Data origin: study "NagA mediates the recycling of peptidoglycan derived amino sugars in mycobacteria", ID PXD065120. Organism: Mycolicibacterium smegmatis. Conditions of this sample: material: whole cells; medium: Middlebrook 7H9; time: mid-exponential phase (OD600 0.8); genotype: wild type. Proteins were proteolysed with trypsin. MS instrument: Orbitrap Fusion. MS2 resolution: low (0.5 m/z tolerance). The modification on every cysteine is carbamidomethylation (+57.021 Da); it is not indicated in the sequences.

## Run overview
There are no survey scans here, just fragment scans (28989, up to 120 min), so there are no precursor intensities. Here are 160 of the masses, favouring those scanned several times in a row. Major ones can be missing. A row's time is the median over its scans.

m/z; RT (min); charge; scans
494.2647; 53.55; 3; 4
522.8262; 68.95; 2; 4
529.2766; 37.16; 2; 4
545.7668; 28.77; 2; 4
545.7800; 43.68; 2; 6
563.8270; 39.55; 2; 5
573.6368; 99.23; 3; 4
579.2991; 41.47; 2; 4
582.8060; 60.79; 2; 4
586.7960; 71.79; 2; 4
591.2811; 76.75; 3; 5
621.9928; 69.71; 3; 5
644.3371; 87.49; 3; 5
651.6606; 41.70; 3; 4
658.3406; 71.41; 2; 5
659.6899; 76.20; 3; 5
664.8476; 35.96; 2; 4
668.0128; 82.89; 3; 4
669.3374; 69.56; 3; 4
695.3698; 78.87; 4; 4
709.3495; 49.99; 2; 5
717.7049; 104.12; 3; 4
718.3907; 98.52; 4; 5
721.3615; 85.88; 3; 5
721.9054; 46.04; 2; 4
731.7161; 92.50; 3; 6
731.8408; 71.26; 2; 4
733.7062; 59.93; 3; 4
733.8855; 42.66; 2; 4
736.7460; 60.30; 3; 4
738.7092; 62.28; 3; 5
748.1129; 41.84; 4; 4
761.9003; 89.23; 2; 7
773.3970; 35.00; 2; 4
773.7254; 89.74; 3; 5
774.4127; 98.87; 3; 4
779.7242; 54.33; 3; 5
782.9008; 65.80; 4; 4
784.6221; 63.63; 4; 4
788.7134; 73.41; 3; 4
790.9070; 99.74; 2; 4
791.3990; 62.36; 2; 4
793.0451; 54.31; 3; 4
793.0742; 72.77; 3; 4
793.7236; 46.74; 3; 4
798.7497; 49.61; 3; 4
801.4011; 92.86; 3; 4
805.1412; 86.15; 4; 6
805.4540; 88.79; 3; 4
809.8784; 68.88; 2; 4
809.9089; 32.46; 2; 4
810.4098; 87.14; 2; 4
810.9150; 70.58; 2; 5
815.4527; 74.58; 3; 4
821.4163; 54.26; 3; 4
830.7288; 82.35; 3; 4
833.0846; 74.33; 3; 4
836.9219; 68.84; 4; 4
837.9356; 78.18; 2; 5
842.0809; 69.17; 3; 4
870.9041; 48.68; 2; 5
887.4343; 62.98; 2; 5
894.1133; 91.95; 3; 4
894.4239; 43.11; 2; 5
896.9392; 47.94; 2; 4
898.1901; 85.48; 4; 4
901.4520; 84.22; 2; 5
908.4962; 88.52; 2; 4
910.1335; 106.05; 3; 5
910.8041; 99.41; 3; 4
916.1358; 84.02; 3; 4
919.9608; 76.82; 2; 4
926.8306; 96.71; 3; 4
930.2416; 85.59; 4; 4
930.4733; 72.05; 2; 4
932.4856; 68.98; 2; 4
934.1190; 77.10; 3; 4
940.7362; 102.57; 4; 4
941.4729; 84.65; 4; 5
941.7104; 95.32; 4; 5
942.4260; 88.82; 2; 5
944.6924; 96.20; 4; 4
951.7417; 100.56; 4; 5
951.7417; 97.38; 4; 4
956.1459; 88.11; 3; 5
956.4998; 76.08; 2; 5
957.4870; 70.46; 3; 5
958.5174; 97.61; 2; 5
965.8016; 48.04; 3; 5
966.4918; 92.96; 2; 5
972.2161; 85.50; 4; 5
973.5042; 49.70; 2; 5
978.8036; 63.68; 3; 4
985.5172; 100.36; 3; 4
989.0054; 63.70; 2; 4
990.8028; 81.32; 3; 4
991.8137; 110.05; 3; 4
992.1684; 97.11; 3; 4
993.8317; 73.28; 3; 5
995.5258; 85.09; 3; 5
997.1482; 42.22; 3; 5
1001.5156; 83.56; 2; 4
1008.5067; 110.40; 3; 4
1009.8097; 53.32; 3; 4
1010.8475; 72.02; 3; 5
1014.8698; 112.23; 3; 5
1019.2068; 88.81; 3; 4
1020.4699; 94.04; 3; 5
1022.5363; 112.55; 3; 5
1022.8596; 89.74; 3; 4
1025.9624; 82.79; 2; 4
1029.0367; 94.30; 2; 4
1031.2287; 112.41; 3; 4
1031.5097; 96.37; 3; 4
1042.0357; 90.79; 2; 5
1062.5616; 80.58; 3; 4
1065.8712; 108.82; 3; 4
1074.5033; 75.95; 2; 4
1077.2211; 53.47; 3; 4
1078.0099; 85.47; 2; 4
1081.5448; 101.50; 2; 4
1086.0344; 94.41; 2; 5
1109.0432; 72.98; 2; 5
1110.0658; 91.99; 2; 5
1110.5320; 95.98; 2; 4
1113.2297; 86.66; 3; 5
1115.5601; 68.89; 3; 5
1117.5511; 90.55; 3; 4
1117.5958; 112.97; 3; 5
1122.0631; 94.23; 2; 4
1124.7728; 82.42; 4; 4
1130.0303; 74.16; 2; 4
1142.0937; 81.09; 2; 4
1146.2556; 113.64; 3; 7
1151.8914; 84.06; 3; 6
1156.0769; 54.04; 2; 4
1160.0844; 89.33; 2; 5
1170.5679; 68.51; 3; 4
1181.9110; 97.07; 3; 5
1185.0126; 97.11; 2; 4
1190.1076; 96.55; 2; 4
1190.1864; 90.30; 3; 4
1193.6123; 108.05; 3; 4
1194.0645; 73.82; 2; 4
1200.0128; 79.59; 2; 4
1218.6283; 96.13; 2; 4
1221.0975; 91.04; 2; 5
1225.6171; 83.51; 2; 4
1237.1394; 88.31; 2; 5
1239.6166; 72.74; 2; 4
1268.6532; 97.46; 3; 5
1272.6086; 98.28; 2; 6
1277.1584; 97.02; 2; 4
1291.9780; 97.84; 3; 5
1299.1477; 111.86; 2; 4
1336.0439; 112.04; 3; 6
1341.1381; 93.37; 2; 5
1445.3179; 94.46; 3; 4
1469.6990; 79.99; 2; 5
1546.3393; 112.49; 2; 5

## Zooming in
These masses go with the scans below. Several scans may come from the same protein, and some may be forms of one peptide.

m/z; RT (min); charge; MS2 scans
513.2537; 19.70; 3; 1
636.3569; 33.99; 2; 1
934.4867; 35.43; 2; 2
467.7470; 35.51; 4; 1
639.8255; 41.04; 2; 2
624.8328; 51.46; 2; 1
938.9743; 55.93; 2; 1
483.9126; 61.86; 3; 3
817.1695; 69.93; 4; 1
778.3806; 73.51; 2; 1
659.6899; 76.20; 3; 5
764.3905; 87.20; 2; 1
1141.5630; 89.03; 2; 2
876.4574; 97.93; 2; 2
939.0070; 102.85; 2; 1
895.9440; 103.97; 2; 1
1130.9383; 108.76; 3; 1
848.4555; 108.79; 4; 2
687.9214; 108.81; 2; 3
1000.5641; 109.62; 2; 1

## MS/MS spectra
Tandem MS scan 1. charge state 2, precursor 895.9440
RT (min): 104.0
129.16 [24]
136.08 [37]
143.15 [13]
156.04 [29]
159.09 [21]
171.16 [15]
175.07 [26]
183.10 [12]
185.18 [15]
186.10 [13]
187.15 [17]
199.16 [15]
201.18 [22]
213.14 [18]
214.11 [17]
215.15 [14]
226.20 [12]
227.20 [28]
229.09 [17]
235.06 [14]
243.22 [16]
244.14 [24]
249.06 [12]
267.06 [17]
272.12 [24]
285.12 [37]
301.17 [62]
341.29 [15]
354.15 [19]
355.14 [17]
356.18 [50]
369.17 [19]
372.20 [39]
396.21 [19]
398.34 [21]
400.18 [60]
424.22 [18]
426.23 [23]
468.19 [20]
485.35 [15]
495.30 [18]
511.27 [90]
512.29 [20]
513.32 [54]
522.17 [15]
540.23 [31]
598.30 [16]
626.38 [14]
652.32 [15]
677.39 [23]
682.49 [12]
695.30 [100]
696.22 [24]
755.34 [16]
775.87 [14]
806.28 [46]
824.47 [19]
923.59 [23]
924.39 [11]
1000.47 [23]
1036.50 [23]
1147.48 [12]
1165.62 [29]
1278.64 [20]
Suggested sequence: DAGGVLIELVEPSPEEH [99%]
Assignments: y1 156.04 | y2 285.12 | y4 511.27 | y5 598.30 | y6 695.30 | y7 824.47 | y8 923.59 | y9 1036.50 | y10 1165.62 | y11 1278.64 | b2 187.15 | b3 244.14 | b4 301.17 | b5 400.18 | b6 513.32 | b7 626.38 | b8 755.34 | y3-H2O 396.21 | b3-H2O 226.20 | b6-H2O 495.30 | a2 159.09 | a5 372.20 | a6 485.35 | y4+i 512.29 | y6+i 696.22

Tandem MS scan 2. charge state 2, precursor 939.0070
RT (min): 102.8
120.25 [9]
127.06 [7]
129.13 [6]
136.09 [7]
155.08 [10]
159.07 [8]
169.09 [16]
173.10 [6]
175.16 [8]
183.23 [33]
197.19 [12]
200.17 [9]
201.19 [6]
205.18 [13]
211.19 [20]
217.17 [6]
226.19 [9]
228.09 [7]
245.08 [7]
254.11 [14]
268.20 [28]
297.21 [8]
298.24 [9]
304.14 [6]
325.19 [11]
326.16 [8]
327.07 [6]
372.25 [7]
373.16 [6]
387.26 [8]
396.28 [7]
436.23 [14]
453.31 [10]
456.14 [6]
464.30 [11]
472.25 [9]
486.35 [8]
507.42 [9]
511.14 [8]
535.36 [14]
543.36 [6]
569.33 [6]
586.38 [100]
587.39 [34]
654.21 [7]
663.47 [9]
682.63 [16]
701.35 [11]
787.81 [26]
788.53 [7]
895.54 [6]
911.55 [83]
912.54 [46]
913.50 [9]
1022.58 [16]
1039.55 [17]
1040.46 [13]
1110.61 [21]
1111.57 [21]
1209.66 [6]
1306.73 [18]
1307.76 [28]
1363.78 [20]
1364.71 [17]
Suggested sequence: FGVPLGPVAQPLDGPWAR [99%]
Assignments: y1 175.16 | y5 586.38 | y6 701.35 | y8 911.55 | y9 1039.55 | y10 1110.61 | y11 1209.66 | y12 1306.73 | y13 1363.78 | y13^2 682.63 | y15^2 787.81 | b2 205.18 | b3 304.14 | y5-NH3 569.33 | y9-NH3 1022.58 | a5 486.35 | a6 543.36 | immonium W 159.07 | y5+i 587.39 | y8+i 912.54 | y9+i 1040.46 | y13+i 1364.71

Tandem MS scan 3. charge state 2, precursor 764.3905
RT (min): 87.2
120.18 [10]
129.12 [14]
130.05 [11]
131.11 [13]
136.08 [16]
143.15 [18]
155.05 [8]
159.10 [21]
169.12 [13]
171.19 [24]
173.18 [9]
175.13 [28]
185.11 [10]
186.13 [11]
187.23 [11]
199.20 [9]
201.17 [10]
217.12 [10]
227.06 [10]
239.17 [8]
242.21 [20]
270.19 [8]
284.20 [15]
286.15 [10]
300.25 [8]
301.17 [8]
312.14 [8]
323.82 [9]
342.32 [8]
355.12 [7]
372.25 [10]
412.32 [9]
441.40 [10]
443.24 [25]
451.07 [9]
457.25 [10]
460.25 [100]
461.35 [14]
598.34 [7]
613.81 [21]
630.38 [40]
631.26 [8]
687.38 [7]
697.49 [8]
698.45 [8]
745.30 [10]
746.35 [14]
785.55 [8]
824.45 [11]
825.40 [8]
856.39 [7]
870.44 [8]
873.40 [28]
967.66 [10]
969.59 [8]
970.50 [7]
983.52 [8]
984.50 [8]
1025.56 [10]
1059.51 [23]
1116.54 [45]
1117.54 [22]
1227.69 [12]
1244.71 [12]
Suggested sequence: GLIQGWQDGIPGMR [99%]
Assignments: y1 175.13 | y4 460.25 | y6 630.38 | y7 745.30 | y8 873.40 | y9 1059.51 | y10 1116.54 | y11 1244.71 | b2 171.19 | b3 284.20 | b4 412.32 | y4-NH3 443.24 | y8-NH3 856.39 | a2 143.15 | a8 870.44 | immonium W 159.10 | y4+i 461.35 | y6+i 631.26 | y10+i 1117.54

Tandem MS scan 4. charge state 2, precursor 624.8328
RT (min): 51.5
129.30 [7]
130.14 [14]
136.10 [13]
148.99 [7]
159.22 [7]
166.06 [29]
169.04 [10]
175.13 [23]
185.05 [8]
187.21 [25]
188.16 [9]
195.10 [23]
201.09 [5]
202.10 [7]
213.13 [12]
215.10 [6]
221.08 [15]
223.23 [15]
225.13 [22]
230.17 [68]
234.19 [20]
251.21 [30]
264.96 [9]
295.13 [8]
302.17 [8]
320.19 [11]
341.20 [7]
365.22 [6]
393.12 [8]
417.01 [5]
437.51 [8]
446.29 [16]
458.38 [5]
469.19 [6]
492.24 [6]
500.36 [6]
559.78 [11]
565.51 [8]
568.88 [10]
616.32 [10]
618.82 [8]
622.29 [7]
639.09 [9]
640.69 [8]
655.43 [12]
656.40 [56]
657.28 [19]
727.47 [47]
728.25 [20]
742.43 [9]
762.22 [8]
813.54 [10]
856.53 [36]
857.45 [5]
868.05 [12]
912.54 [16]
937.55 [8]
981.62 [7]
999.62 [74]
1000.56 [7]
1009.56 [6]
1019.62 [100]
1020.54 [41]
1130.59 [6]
Suggested sequence: TQYEAPTGLLR [99%]
Assignments: y1 175.13 | y4 458.38 | y6 656.40 | y7 727.47 | y8 856.53 | y9 1019.62 | b2 230.17 | b3 393.12 | y10-NH3 1130.59 | b2-NH3 213.13 | a2 202.10 | a3 365.22 | immonium Y 136.10 | y6+i 657.28 | y8+i 857.45 | y9+i 1020.54

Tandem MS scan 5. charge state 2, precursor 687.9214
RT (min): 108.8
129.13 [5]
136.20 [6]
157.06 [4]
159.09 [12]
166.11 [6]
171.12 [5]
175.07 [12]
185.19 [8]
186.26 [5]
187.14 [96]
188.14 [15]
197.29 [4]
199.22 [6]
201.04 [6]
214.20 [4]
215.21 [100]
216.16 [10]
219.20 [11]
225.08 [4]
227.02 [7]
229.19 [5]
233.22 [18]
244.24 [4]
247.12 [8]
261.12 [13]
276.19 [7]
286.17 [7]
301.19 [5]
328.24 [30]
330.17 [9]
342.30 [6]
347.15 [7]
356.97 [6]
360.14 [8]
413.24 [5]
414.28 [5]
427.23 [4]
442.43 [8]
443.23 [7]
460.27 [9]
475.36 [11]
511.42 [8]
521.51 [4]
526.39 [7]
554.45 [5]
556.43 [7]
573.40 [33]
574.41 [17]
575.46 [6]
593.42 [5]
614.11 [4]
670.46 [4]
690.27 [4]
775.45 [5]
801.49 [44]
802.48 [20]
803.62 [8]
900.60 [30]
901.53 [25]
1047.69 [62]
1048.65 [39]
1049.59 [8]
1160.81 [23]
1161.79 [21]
Suggested sequence: TLIFVIDLLATR [99%]
Assignments: y1 175.07 | y2 276.19 | y3 347.15 | y4 460.27 | y5 573.40 | y7 801.49 | y8 900.60 | y9 1047.69 | y10 1160.81 | b2 215.21 | b3 328.24 | b4 475.36 | b5 574.41 | y1-H2O 157.06 | y3-NH3 330.17 | b2-H2O 197.29 | a2 187.14 | b5+i 575.46 | y9+i 1048.65 | y10+i 1161.79

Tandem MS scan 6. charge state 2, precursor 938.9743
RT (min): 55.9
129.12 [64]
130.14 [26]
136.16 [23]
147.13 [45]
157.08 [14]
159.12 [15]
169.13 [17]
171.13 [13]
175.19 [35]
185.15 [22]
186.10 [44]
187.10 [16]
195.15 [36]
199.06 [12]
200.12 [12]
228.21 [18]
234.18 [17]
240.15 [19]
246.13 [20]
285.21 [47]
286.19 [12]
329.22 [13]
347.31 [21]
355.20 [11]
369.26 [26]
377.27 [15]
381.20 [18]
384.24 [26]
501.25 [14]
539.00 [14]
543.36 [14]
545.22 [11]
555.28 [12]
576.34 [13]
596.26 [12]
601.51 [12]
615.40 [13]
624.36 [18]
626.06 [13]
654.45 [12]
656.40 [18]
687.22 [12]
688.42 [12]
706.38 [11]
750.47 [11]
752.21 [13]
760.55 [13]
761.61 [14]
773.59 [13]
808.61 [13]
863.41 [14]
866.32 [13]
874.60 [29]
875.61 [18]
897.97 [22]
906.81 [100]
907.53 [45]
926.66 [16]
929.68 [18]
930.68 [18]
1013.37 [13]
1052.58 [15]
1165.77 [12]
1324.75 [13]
Suggested sequence: GHWTAAQLLTAATADGHR [98%]
Assignments: y1 175.19 | y3 369.26 | y5 555.28 | y6 656.40 | y13 1324.75 | b2 195.15 | b3 381.20 | b6 624.36 | y1-H2O 157.08 | a6 596.26 | immonium W 159.12

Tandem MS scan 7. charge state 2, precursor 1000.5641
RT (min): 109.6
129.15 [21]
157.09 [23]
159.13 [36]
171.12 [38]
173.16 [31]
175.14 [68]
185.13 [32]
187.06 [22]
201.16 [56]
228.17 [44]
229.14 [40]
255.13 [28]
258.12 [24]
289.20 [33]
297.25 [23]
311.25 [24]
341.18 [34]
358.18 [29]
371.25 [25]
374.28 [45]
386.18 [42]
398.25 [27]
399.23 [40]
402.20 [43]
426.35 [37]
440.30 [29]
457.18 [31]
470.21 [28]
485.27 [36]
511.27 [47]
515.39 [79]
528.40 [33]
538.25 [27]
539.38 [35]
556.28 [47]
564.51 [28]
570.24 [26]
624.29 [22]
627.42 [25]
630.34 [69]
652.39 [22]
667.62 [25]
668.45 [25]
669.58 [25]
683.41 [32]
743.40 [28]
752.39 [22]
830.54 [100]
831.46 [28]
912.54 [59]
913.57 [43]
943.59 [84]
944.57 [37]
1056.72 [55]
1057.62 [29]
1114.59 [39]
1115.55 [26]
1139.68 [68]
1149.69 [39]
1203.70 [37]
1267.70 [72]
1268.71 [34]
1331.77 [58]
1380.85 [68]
Suggested sequence: AVGTNLLQM[Oxidation]ILSIDLLNR [99%]
Assignments: y1 175.14 | y2 289.20 | y3 402.20 | y4 515.39 | y5 630.34 | y6 743.40 | y7 830.54 | y8 943.59 | y9 1056.72 | y10 1203.70 | y11 1331.77 | b2 171.12 | b3 228.17 | b6 556.28 | b7 669.58 | b10 1057.62 | y1-H2O 157.09 | b4-H2O 311.25 | b6-H2O 538.25 | b7-NH3 652.39 | y7+i 831.46

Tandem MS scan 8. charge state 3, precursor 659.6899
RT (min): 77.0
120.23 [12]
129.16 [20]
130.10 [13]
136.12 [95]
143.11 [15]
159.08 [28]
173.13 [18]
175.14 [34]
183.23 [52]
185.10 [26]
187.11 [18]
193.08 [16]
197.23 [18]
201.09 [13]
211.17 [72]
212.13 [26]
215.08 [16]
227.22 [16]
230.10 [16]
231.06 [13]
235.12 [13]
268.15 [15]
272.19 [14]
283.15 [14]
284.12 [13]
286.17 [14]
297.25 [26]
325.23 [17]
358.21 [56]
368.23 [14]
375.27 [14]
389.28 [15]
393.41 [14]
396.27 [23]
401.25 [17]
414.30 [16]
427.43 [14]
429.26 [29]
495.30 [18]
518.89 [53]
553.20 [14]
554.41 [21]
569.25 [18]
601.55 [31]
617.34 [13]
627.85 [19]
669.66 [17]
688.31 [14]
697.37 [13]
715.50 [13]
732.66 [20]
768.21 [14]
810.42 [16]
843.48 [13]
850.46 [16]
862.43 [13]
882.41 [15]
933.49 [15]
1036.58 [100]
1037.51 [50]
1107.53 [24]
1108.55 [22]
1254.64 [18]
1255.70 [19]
Suggested sequence: AGTIAVPLFAPELQGHAER [99%]
Assignments: y1 175.14 | y3 375.27 | y5 569.25 | y6 697.37 | y7 810.42 | y9 1036.58 | y9^2 518.89 | y10 1107.53 | y10^2 554.41 | y11 1254.64 | y11^2 627.85 | y17^3 617.34 | b2 129.16 | b3 230.10 | b5 414.30 | y2-H2O 286.17 | y3-NH3 358.21 | b4-H2O 325.23 | b5-H2O 396.27 | b6-H2O or y4-NH3 495.30 | immonium F 120.23 | y9+i 1037.51

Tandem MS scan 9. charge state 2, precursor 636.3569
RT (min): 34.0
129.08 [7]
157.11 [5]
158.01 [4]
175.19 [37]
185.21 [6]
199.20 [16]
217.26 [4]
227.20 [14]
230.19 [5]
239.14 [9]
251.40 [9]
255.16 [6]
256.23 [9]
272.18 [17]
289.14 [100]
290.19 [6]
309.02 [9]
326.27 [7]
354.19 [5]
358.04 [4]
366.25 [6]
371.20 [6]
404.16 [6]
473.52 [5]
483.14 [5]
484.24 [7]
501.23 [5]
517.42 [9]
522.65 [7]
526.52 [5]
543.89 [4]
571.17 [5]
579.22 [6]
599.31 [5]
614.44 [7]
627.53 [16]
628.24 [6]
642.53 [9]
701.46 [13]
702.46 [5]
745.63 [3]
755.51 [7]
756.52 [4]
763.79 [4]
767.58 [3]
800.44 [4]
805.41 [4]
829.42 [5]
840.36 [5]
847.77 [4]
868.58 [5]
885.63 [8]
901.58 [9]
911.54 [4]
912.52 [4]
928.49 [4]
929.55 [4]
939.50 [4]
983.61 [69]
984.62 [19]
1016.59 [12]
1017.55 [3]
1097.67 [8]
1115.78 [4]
Suggested sequence: VRDTVAILDNR [99%]
Assignments: y1 175.19 | y2 289.14 | y3 404.16 | y4 517.42 | y6 701.46 | y7 800.44 | y8 901.58 | y9 1016.59 | b2 256.23 | b3 371.20 | b6 642.53 | b7 755.51 | b8 868.58 | b9 983.61 | b10 1097.67 | y1-H2O 157.11 | y2-NH3 272.18 | b2-NH3 239.14 | b3-NH3 354.19 | a6 614.44 | parent-H2O^2 627.53 | y6+i 702.46 | b7+i 756.52 | b9+i 984.62 | y9+i 1017.55

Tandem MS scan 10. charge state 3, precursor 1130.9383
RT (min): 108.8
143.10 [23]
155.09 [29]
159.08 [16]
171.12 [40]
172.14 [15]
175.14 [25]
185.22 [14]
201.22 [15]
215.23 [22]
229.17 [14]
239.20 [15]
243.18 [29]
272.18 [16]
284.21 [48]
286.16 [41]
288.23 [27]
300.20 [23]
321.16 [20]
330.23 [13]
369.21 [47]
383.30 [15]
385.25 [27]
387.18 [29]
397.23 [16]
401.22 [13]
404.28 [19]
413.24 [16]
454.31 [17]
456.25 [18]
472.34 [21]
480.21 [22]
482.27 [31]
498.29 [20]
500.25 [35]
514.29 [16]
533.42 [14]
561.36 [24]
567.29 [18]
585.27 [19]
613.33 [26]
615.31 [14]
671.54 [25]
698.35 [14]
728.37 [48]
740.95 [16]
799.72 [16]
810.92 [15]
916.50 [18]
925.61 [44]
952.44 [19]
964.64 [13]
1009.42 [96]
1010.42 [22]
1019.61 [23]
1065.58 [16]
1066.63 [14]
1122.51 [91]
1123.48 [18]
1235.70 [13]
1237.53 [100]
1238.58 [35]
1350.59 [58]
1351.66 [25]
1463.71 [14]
Suggested sequence: LDTALSDARPTTVLTTAAVEEAVTGFLDKLSGK [90%]
Assignments: y4 404.28 | y8^2 454.31 | y9 964.64 | y10 1065.58 | y10^2 533.42 | y12 1235.70 | b2 229.17 | b3 330.23 | b4 401.22 | b5 514.29 | b9^2 472.34 | b13^2 671.54 | b14^2 728.37 | y4-NH3 387.18 | b7-H2O 698.35 | a2 or b4^2 201.22 | y10+i 1066.63

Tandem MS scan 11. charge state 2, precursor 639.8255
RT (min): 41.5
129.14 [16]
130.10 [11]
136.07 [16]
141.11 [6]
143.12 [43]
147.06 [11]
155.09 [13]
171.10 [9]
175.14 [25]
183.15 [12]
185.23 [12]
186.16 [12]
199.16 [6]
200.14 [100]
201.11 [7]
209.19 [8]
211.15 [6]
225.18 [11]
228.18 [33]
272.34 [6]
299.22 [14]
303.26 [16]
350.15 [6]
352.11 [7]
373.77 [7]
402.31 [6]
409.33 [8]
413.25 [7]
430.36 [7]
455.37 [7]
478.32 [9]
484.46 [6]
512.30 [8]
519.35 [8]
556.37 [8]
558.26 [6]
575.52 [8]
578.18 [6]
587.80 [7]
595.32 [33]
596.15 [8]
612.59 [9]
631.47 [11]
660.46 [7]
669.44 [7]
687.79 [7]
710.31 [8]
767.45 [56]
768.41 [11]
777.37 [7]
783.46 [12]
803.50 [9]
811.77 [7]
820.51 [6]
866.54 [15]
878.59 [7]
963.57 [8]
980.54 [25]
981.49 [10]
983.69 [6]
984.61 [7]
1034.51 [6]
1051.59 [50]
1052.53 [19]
Suggested sequence: NIANVGDSVAYR [99%]
Assignments: y1 175.14 | y3 409.33 | y5 595.32 | y6 710.31 | y7 767.45 | y8 866.54 | y9 980.54 | y10 1051.59 | b2 228.18 | b3 299.22 | b4 413.25 | b5 512.30 | y9-NH3 963.57 | y10-NH3 1034.51 | b2-NH3 211.15 | a2 200.14 | a5 484.46 | immonium Y 136.07 | y5+i 596.15 | y7+i 768.41 | y9+i 981.49 | y10+i 1052.53

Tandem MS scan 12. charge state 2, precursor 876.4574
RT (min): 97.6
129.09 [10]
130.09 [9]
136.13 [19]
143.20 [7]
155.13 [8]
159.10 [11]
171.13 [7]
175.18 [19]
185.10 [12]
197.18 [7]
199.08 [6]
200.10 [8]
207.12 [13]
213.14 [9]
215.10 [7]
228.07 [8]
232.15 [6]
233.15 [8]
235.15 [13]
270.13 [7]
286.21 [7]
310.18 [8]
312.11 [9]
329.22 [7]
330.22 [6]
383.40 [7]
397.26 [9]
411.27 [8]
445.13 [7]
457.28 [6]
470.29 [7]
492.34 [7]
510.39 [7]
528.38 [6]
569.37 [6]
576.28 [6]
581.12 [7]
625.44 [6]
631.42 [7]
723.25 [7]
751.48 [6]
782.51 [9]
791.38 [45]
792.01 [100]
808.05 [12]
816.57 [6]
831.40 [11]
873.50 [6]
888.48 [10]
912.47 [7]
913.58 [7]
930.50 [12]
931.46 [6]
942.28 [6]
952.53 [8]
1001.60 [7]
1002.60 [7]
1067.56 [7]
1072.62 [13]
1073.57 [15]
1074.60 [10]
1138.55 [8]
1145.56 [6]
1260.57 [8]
Suggested sequence: AVPPDSIAAVAEWAAQR [99%]
Assignments: y1 175.18 | y4 445.13 | y5 631.42 | y7 831.40 | y8 930.50 | y9 1001.60 | y10 1072.62 | y15^2 791.38 | b2 171.13 | b8 751.48 | y2-NH3 286.21 | y8-H2O 912.47 | y15-H2O^2 782.51 | a2 143.20 | immonium W 159.10 | y8+i 931.46

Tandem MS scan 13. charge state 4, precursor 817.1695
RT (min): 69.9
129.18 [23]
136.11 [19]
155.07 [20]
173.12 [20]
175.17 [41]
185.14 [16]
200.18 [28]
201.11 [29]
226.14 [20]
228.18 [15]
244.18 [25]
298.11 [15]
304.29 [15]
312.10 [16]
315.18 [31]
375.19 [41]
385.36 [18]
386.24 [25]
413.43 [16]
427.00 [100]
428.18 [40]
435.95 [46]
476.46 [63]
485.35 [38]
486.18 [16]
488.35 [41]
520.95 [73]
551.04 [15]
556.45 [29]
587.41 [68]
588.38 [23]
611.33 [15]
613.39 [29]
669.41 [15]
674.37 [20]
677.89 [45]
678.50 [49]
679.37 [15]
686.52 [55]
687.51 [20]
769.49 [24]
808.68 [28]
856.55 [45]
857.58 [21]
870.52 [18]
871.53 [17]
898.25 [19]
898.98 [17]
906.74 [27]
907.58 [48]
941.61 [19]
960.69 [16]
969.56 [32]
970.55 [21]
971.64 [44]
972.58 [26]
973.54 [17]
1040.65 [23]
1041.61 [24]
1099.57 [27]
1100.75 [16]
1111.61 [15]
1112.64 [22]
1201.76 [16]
Suggested sequence: RGHVTAFTVAAQDVPGASDGQTQDGLVVIAER [99%]
Assignments: y1 175.17 | y2 304.29 | y3 375.19 | y4 488.35 | y5 587.41 | y6 686.52 | y8 856.55 | y9 971.64 | y10 1099.57 | b7 769.49 | b7^2 385.36 | b8 870.52 | b8^2 435.95 | b9^2 485.35 | b10 1040.65 | b10^2 520.95 | b11 1111.61 | b11^2 556.45 | b13^2 677.89 | y6-NH3 669.41 | b20-H2O^2 960.69 | a1 129.18 | b9 or b20^2 969.56 | y5+i 588.38 | y6+i 687.51 | y8+i 857.58 | y9+i 972.58 | y10+i 1100.75

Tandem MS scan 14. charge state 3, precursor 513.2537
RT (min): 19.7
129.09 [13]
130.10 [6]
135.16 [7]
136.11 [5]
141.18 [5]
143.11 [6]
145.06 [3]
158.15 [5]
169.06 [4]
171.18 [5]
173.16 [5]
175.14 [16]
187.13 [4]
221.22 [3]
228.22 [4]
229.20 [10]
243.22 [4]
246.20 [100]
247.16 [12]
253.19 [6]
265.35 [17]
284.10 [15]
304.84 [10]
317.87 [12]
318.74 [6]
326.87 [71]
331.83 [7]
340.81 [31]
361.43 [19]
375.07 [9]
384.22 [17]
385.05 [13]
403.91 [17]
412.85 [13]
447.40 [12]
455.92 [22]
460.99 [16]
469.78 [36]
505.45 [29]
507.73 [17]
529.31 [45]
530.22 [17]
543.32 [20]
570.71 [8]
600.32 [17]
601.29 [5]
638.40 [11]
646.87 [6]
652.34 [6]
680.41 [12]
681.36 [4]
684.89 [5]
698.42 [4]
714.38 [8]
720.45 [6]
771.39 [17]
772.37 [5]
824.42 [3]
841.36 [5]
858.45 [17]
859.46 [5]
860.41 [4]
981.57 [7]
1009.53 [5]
Suggested sequence: LRDGTHSGNAPADAR [99%]
Assignments: y1 175.14 | y2 246.20 | y5 529.31 | y5^2 265.35 | y6 600.32 | y7 714.38 | y8 771.39 | y9 858.45 | b5 543.32 | b6 680.41 | b6^2 340.81 | b7^2 384.22 | b8 824.42 | b8^2 412.85 | b9^2 469.78 | b10 1009.53 | b10^2 505.45 | b13^2 646.87 | y1-NH3 158.15 | y2-H2O 228.22 | y2-NH3 229.20 | y9-NH3 841.36 | b2-NH3 253.19 | b8-H2O^2 403.91 | b9-H2O^2 460.99 | a6 652.34 | y5+i 530.22 | y6+i 601.29 | b6+i 681.36 | y8+i 772.37 | y9+i 859.46

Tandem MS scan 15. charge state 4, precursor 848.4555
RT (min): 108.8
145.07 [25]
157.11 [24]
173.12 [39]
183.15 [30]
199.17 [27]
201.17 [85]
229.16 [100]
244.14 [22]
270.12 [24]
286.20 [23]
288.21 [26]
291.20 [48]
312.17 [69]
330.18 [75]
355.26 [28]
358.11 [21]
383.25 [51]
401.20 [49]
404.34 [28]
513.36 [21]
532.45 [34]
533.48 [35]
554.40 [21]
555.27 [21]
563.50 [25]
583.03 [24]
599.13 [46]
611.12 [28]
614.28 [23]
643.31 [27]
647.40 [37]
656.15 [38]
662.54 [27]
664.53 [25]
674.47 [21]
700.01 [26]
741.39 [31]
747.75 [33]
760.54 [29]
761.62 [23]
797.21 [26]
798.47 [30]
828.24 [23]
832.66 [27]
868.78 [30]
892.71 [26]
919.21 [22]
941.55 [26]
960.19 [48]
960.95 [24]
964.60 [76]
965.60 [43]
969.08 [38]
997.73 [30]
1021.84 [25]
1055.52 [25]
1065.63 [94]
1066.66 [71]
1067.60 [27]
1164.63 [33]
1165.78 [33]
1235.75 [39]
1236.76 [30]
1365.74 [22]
The same neutral mass as scan 10, in a different charge state and at about the same time. The peaks in common include that scan's b2, b3, b4, y4, y9, y10, y10^2 and y12.
Suggested sequence: LDTALSDARPTTVLTTAAVEEAVTGFLDKLSGK [99%]
Assignments: y3 291.20 | y4 404.34 | y5 532.45 | y6 647.40 | y7 760.54 | y9 964.60 | y10 1065.63 | y10^2 533.48 | y11 1164.63 | y11^2 583.03 | y12 1235.75 | y15^2 797.21 | y16^2 832.66 | y19^2 969.08 | y26^3 892.71 | y29^3 997.73 | b2 229.16 | b3 330.18 | b4 401.20 | b3-H2O 312.17 | b4-H2O 383.25 | a2 201.17 | y28^3 or y19-H2O^2 960.19 | y9+i 965.60 | y10+i 1066.66 | y12+i 1236.76

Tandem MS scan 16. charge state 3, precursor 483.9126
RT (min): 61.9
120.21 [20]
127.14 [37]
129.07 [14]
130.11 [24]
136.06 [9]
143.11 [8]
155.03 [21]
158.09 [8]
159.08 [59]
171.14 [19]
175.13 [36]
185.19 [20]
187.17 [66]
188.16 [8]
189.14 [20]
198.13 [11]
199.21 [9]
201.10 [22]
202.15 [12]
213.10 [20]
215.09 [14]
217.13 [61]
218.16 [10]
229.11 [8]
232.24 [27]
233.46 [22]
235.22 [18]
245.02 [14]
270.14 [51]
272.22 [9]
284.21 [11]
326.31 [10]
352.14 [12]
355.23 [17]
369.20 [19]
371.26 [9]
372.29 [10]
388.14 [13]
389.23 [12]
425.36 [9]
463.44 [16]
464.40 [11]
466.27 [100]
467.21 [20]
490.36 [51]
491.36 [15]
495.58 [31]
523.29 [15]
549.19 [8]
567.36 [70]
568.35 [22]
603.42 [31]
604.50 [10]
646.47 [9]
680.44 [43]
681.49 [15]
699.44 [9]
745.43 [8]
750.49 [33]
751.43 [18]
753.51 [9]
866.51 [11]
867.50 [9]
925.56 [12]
Suggested sequence: GPDLSNWLTPHGR [99%]
Assignments: y1 175.13 | y2 232.24 | y3 369.20 | y3^2 185.19 | y4 466.27 | y5 567.36 | y6 680.44 | y7 866.51 | b2 155.03 | b3 270.14 | y1-NH3 158.09 | y2-NH3 215.09 | a2 127.14 | a4 355.23 | immonium W 159.08 | y4+i 467.21 | y5+i 568.35 | y6+i 681.49

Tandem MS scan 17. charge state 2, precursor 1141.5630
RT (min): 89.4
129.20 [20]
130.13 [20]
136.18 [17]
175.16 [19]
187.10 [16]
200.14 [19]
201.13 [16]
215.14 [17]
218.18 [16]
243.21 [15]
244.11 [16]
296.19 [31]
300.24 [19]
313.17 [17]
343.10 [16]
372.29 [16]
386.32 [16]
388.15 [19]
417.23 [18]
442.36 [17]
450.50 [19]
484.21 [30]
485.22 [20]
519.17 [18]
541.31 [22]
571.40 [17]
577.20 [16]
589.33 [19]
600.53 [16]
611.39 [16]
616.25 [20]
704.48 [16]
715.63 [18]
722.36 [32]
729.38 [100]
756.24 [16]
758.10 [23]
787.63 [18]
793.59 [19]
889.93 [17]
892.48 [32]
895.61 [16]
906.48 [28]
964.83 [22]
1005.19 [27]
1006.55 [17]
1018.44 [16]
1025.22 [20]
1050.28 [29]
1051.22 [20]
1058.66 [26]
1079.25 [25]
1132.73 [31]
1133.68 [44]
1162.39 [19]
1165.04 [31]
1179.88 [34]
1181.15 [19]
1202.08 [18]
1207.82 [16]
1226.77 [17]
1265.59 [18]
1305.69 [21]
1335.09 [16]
Suggested sequence: ALDTTGYIAAVDQAYPGDEIAK [90%]
Assignments: y2 218.18 | y7 729.38 | y8 892.48 | y12 1305.69 | b3 300.24 | b7 722.36 | b9 906.48 | y1-H2O 129.20 | y2-H2O 200.14 | y3-H2O 313.17 | b5-H2O 484.21 | b6-H2O 541.31 | b11-H2O 1058.66 | parent-H2O^2 1132.73 | immonium Y 136.18

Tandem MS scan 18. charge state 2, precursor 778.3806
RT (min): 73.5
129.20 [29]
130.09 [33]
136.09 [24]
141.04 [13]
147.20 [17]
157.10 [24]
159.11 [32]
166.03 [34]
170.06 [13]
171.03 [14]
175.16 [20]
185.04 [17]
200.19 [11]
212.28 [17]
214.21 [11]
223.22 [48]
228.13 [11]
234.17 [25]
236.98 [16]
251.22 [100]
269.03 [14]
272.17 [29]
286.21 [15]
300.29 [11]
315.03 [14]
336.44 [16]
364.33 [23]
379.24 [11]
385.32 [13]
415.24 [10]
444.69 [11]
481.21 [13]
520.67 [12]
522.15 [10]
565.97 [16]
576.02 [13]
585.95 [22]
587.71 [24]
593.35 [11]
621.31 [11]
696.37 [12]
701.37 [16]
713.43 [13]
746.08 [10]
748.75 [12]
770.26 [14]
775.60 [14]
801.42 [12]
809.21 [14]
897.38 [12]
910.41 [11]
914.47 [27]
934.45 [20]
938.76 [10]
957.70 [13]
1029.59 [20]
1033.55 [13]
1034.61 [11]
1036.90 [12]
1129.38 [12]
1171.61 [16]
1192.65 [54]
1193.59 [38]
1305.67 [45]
Suggested sequence: IHLYDAFGFTESR [99%]
Assignments: y1 175.16 | y6 696.37 | y8 914.47 | y9 1029.59 | y10 1192.65 | y11 1305.67 | b2 251.22 | b3 364.33 | b6 713.43 | y1-H2O 157.10 | y5-H2O 621.31 | a2 223.22 | a3 336.44 | immonium Y 136.09 | y10+i 1193.59

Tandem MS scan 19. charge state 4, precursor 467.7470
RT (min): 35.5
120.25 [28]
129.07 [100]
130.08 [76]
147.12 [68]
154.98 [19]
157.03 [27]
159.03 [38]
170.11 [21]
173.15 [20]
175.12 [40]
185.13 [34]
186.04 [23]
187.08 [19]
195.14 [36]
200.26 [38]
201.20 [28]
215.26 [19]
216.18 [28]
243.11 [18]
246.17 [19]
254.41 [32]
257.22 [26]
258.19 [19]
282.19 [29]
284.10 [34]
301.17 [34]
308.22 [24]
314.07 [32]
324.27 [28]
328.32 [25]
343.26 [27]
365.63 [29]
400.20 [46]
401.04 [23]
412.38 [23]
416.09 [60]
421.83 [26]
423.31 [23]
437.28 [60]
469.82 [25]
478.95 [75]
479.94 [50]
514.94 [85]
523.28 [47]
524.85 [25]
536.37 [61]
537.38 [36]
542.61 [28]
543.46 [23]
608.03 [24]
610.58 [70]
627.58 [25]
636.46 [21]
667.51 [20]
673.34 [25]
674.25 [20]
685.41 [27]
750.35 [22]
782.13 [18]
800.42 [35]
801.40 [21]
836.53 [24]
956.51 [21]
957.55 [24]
Suggested sequence: VTNTLIAAGAGVDTHYHK [99%]
Assignments: y1 147.12 | y2 284.10 | y5 685.41 | y6 800.42 | y8 956.51 | y10^2 542.61 | b4 416.09 | y1-H2O 129.07 | b9-H2O^2 412.38 | a2 173.15 | y5^2 or y9^3 343.26 | y6+i 801.40

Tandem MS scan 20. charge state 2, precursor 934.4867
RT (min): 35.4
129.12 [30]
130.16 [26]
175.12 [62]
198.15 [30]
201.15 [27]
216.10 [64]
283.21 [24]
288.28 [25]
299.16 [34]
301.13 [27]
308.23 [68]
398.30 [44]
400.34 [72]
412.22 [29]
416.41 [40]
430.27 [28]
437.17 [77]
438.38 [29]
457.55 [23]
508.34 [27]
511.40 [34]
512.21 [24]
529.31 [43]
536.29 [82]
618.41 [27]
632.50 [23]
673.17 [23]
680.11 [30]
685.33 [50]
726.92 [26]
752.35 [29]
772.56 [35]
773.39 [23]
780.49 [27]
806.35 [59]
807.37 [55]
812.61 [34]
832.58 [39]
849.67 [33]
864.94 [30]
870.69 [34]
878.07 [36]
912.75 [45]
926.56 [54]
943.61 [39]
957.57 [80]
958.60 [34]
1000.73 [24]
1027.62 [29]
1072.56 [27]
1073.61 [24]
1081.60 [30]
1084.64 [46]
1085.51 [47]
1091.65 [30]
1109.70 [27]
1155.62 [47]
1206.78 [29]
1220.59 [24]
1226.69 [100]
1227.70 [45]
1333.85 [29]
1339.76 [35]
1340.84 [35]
Suggested sequence: VTNTLIAAGAGVDTHYHK [99%]
Assignments: y5 685.33 | y9 1027.62 | y10 1084.64 | y11 1155.62 | y12 1226.69 | y13 1339.76 | y14^2 726.92 | b2 201.15 | b4 416.41 | b5 529.31 | b10 912.75 | y1-H2O 129.12 | y3-NH3 430.27 | b4-H2O 398.30 | b5-H2O 511.40 | y12+i 1227.70 | y13+i 1340.84

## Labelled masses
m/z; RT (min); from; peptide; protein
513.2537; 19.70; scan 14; LRDGTHSGNAPADAR; Acyl-AMP synthetase (I7G1Y7)
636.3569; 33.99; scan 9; VRDTVAILDNR; Hydrolase, carbon-nitrogen family protein (A0QQY9)
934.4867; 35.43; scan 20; VTNTLIAAGAGVDTHYHK; Hydrolase, carbon-nitrogen family protein (A0QQY9)
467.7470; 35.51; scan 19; VTNTLIAAGAGVDTHYHK; Hydrolase, carbon-nitrogen family protein (A0QQY9)
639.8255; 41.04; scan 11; NIANVGDSVAYR; Acyl-AMP synthetase (I7G1Y7)
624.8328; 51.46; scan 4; TQYEAPTGLLR; Acyl-AMP synthetase (I7G1Y7)
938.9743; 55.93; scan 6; GHWTAAQLLTAATADGHR; hutF
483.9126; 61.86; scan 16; GPDLSNWLTPHGR; Glutathione S-transferase (A0R440)
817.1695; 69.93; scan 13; RGHVTAFTVAAQDVPGASDGQTQDGLVVIAER; Acyl-AMP synthetase (I7G1Y7)
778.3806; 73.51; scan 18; IHLYDAFGFTESR; Hydrolase, carbon-nitrogen family protein (A0QQY9)
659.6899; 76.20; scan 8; AGTIAVPLFAPELQGHAER; Acyl-AMP synthetase (I7G1Y7)
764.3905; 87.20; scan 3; GLIQGWQDGIPGMR; Peptidyl-prolyl cis-trans isomerase (I7FKY7)
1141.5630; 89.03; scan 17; ALDTTGYIAAVDQAYPGDEIAK; Hydrolase, carbon-nitrogen family protein (A0QQY9)
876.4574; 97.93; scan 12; AVPPDSIAAVAEWAAQR; hutF
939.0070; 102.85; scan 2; FGVPLGPVAQPLDGPWAR; Hydrolase, carbon-nitrogen family protein (A0QQY9)
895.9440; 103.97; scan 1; DAGGVLIELVEPSPEEH; Methylmalonyl CoA epimerase (I7G6C1)
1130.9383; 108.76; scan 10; LDTALSDARPTTVLTTAAVEEAVTGFLDKLSGK; Acyl-AMP synthetase (I7G1Y7)
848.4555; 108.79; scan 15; LDTALSDARPTTVLTTAAVEEAVTGFLDKLSGK; Acyl-AMP synthetase (I7G1Y7)
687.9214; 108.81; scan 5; TLIFVIDLLATR; Peptidyl-prolyl cis-trans isomerase (I7FKY7)
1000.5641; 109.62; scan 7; AVGTNLLQM[Oxidation]ILSIDLLNR; Acyl-AMP synthetase (I7G1Y7)

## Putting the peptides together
- Scans 2, 9, 17, 18, 19 and 20: 5 peptides of Hydrolase, carbon-nitrogen family protein (MSMEG_0924, A0QQY9). These scans cover residues 47-64, 90-120, 187-208 and 249-259 of its 266 residues.
- Scans 3 and 5: 2 peptides of Peptidyl-prolyl cis-trans isomerase (MSMEI_5515, I7FKY7). These scans cover residues 68-81 and 109-120 of its 120 residues.
- Scans 4, 7, 8, 10, 11, 13, 14 and 15: 7 peptides of Acyl-AMP synthetase (MSMEI_3384, I7G1Y7). These scans cover residues 7-17, 43-54, 114-165, 215-232, 460-474 and 524-555 of its 619 residues.
- Scans 6 and 12: 2 peptides of Formiminoglutamate deiminase (hutF, A0QRN5). These scans cover residues 205-221 and 342-359 of its 443 residues.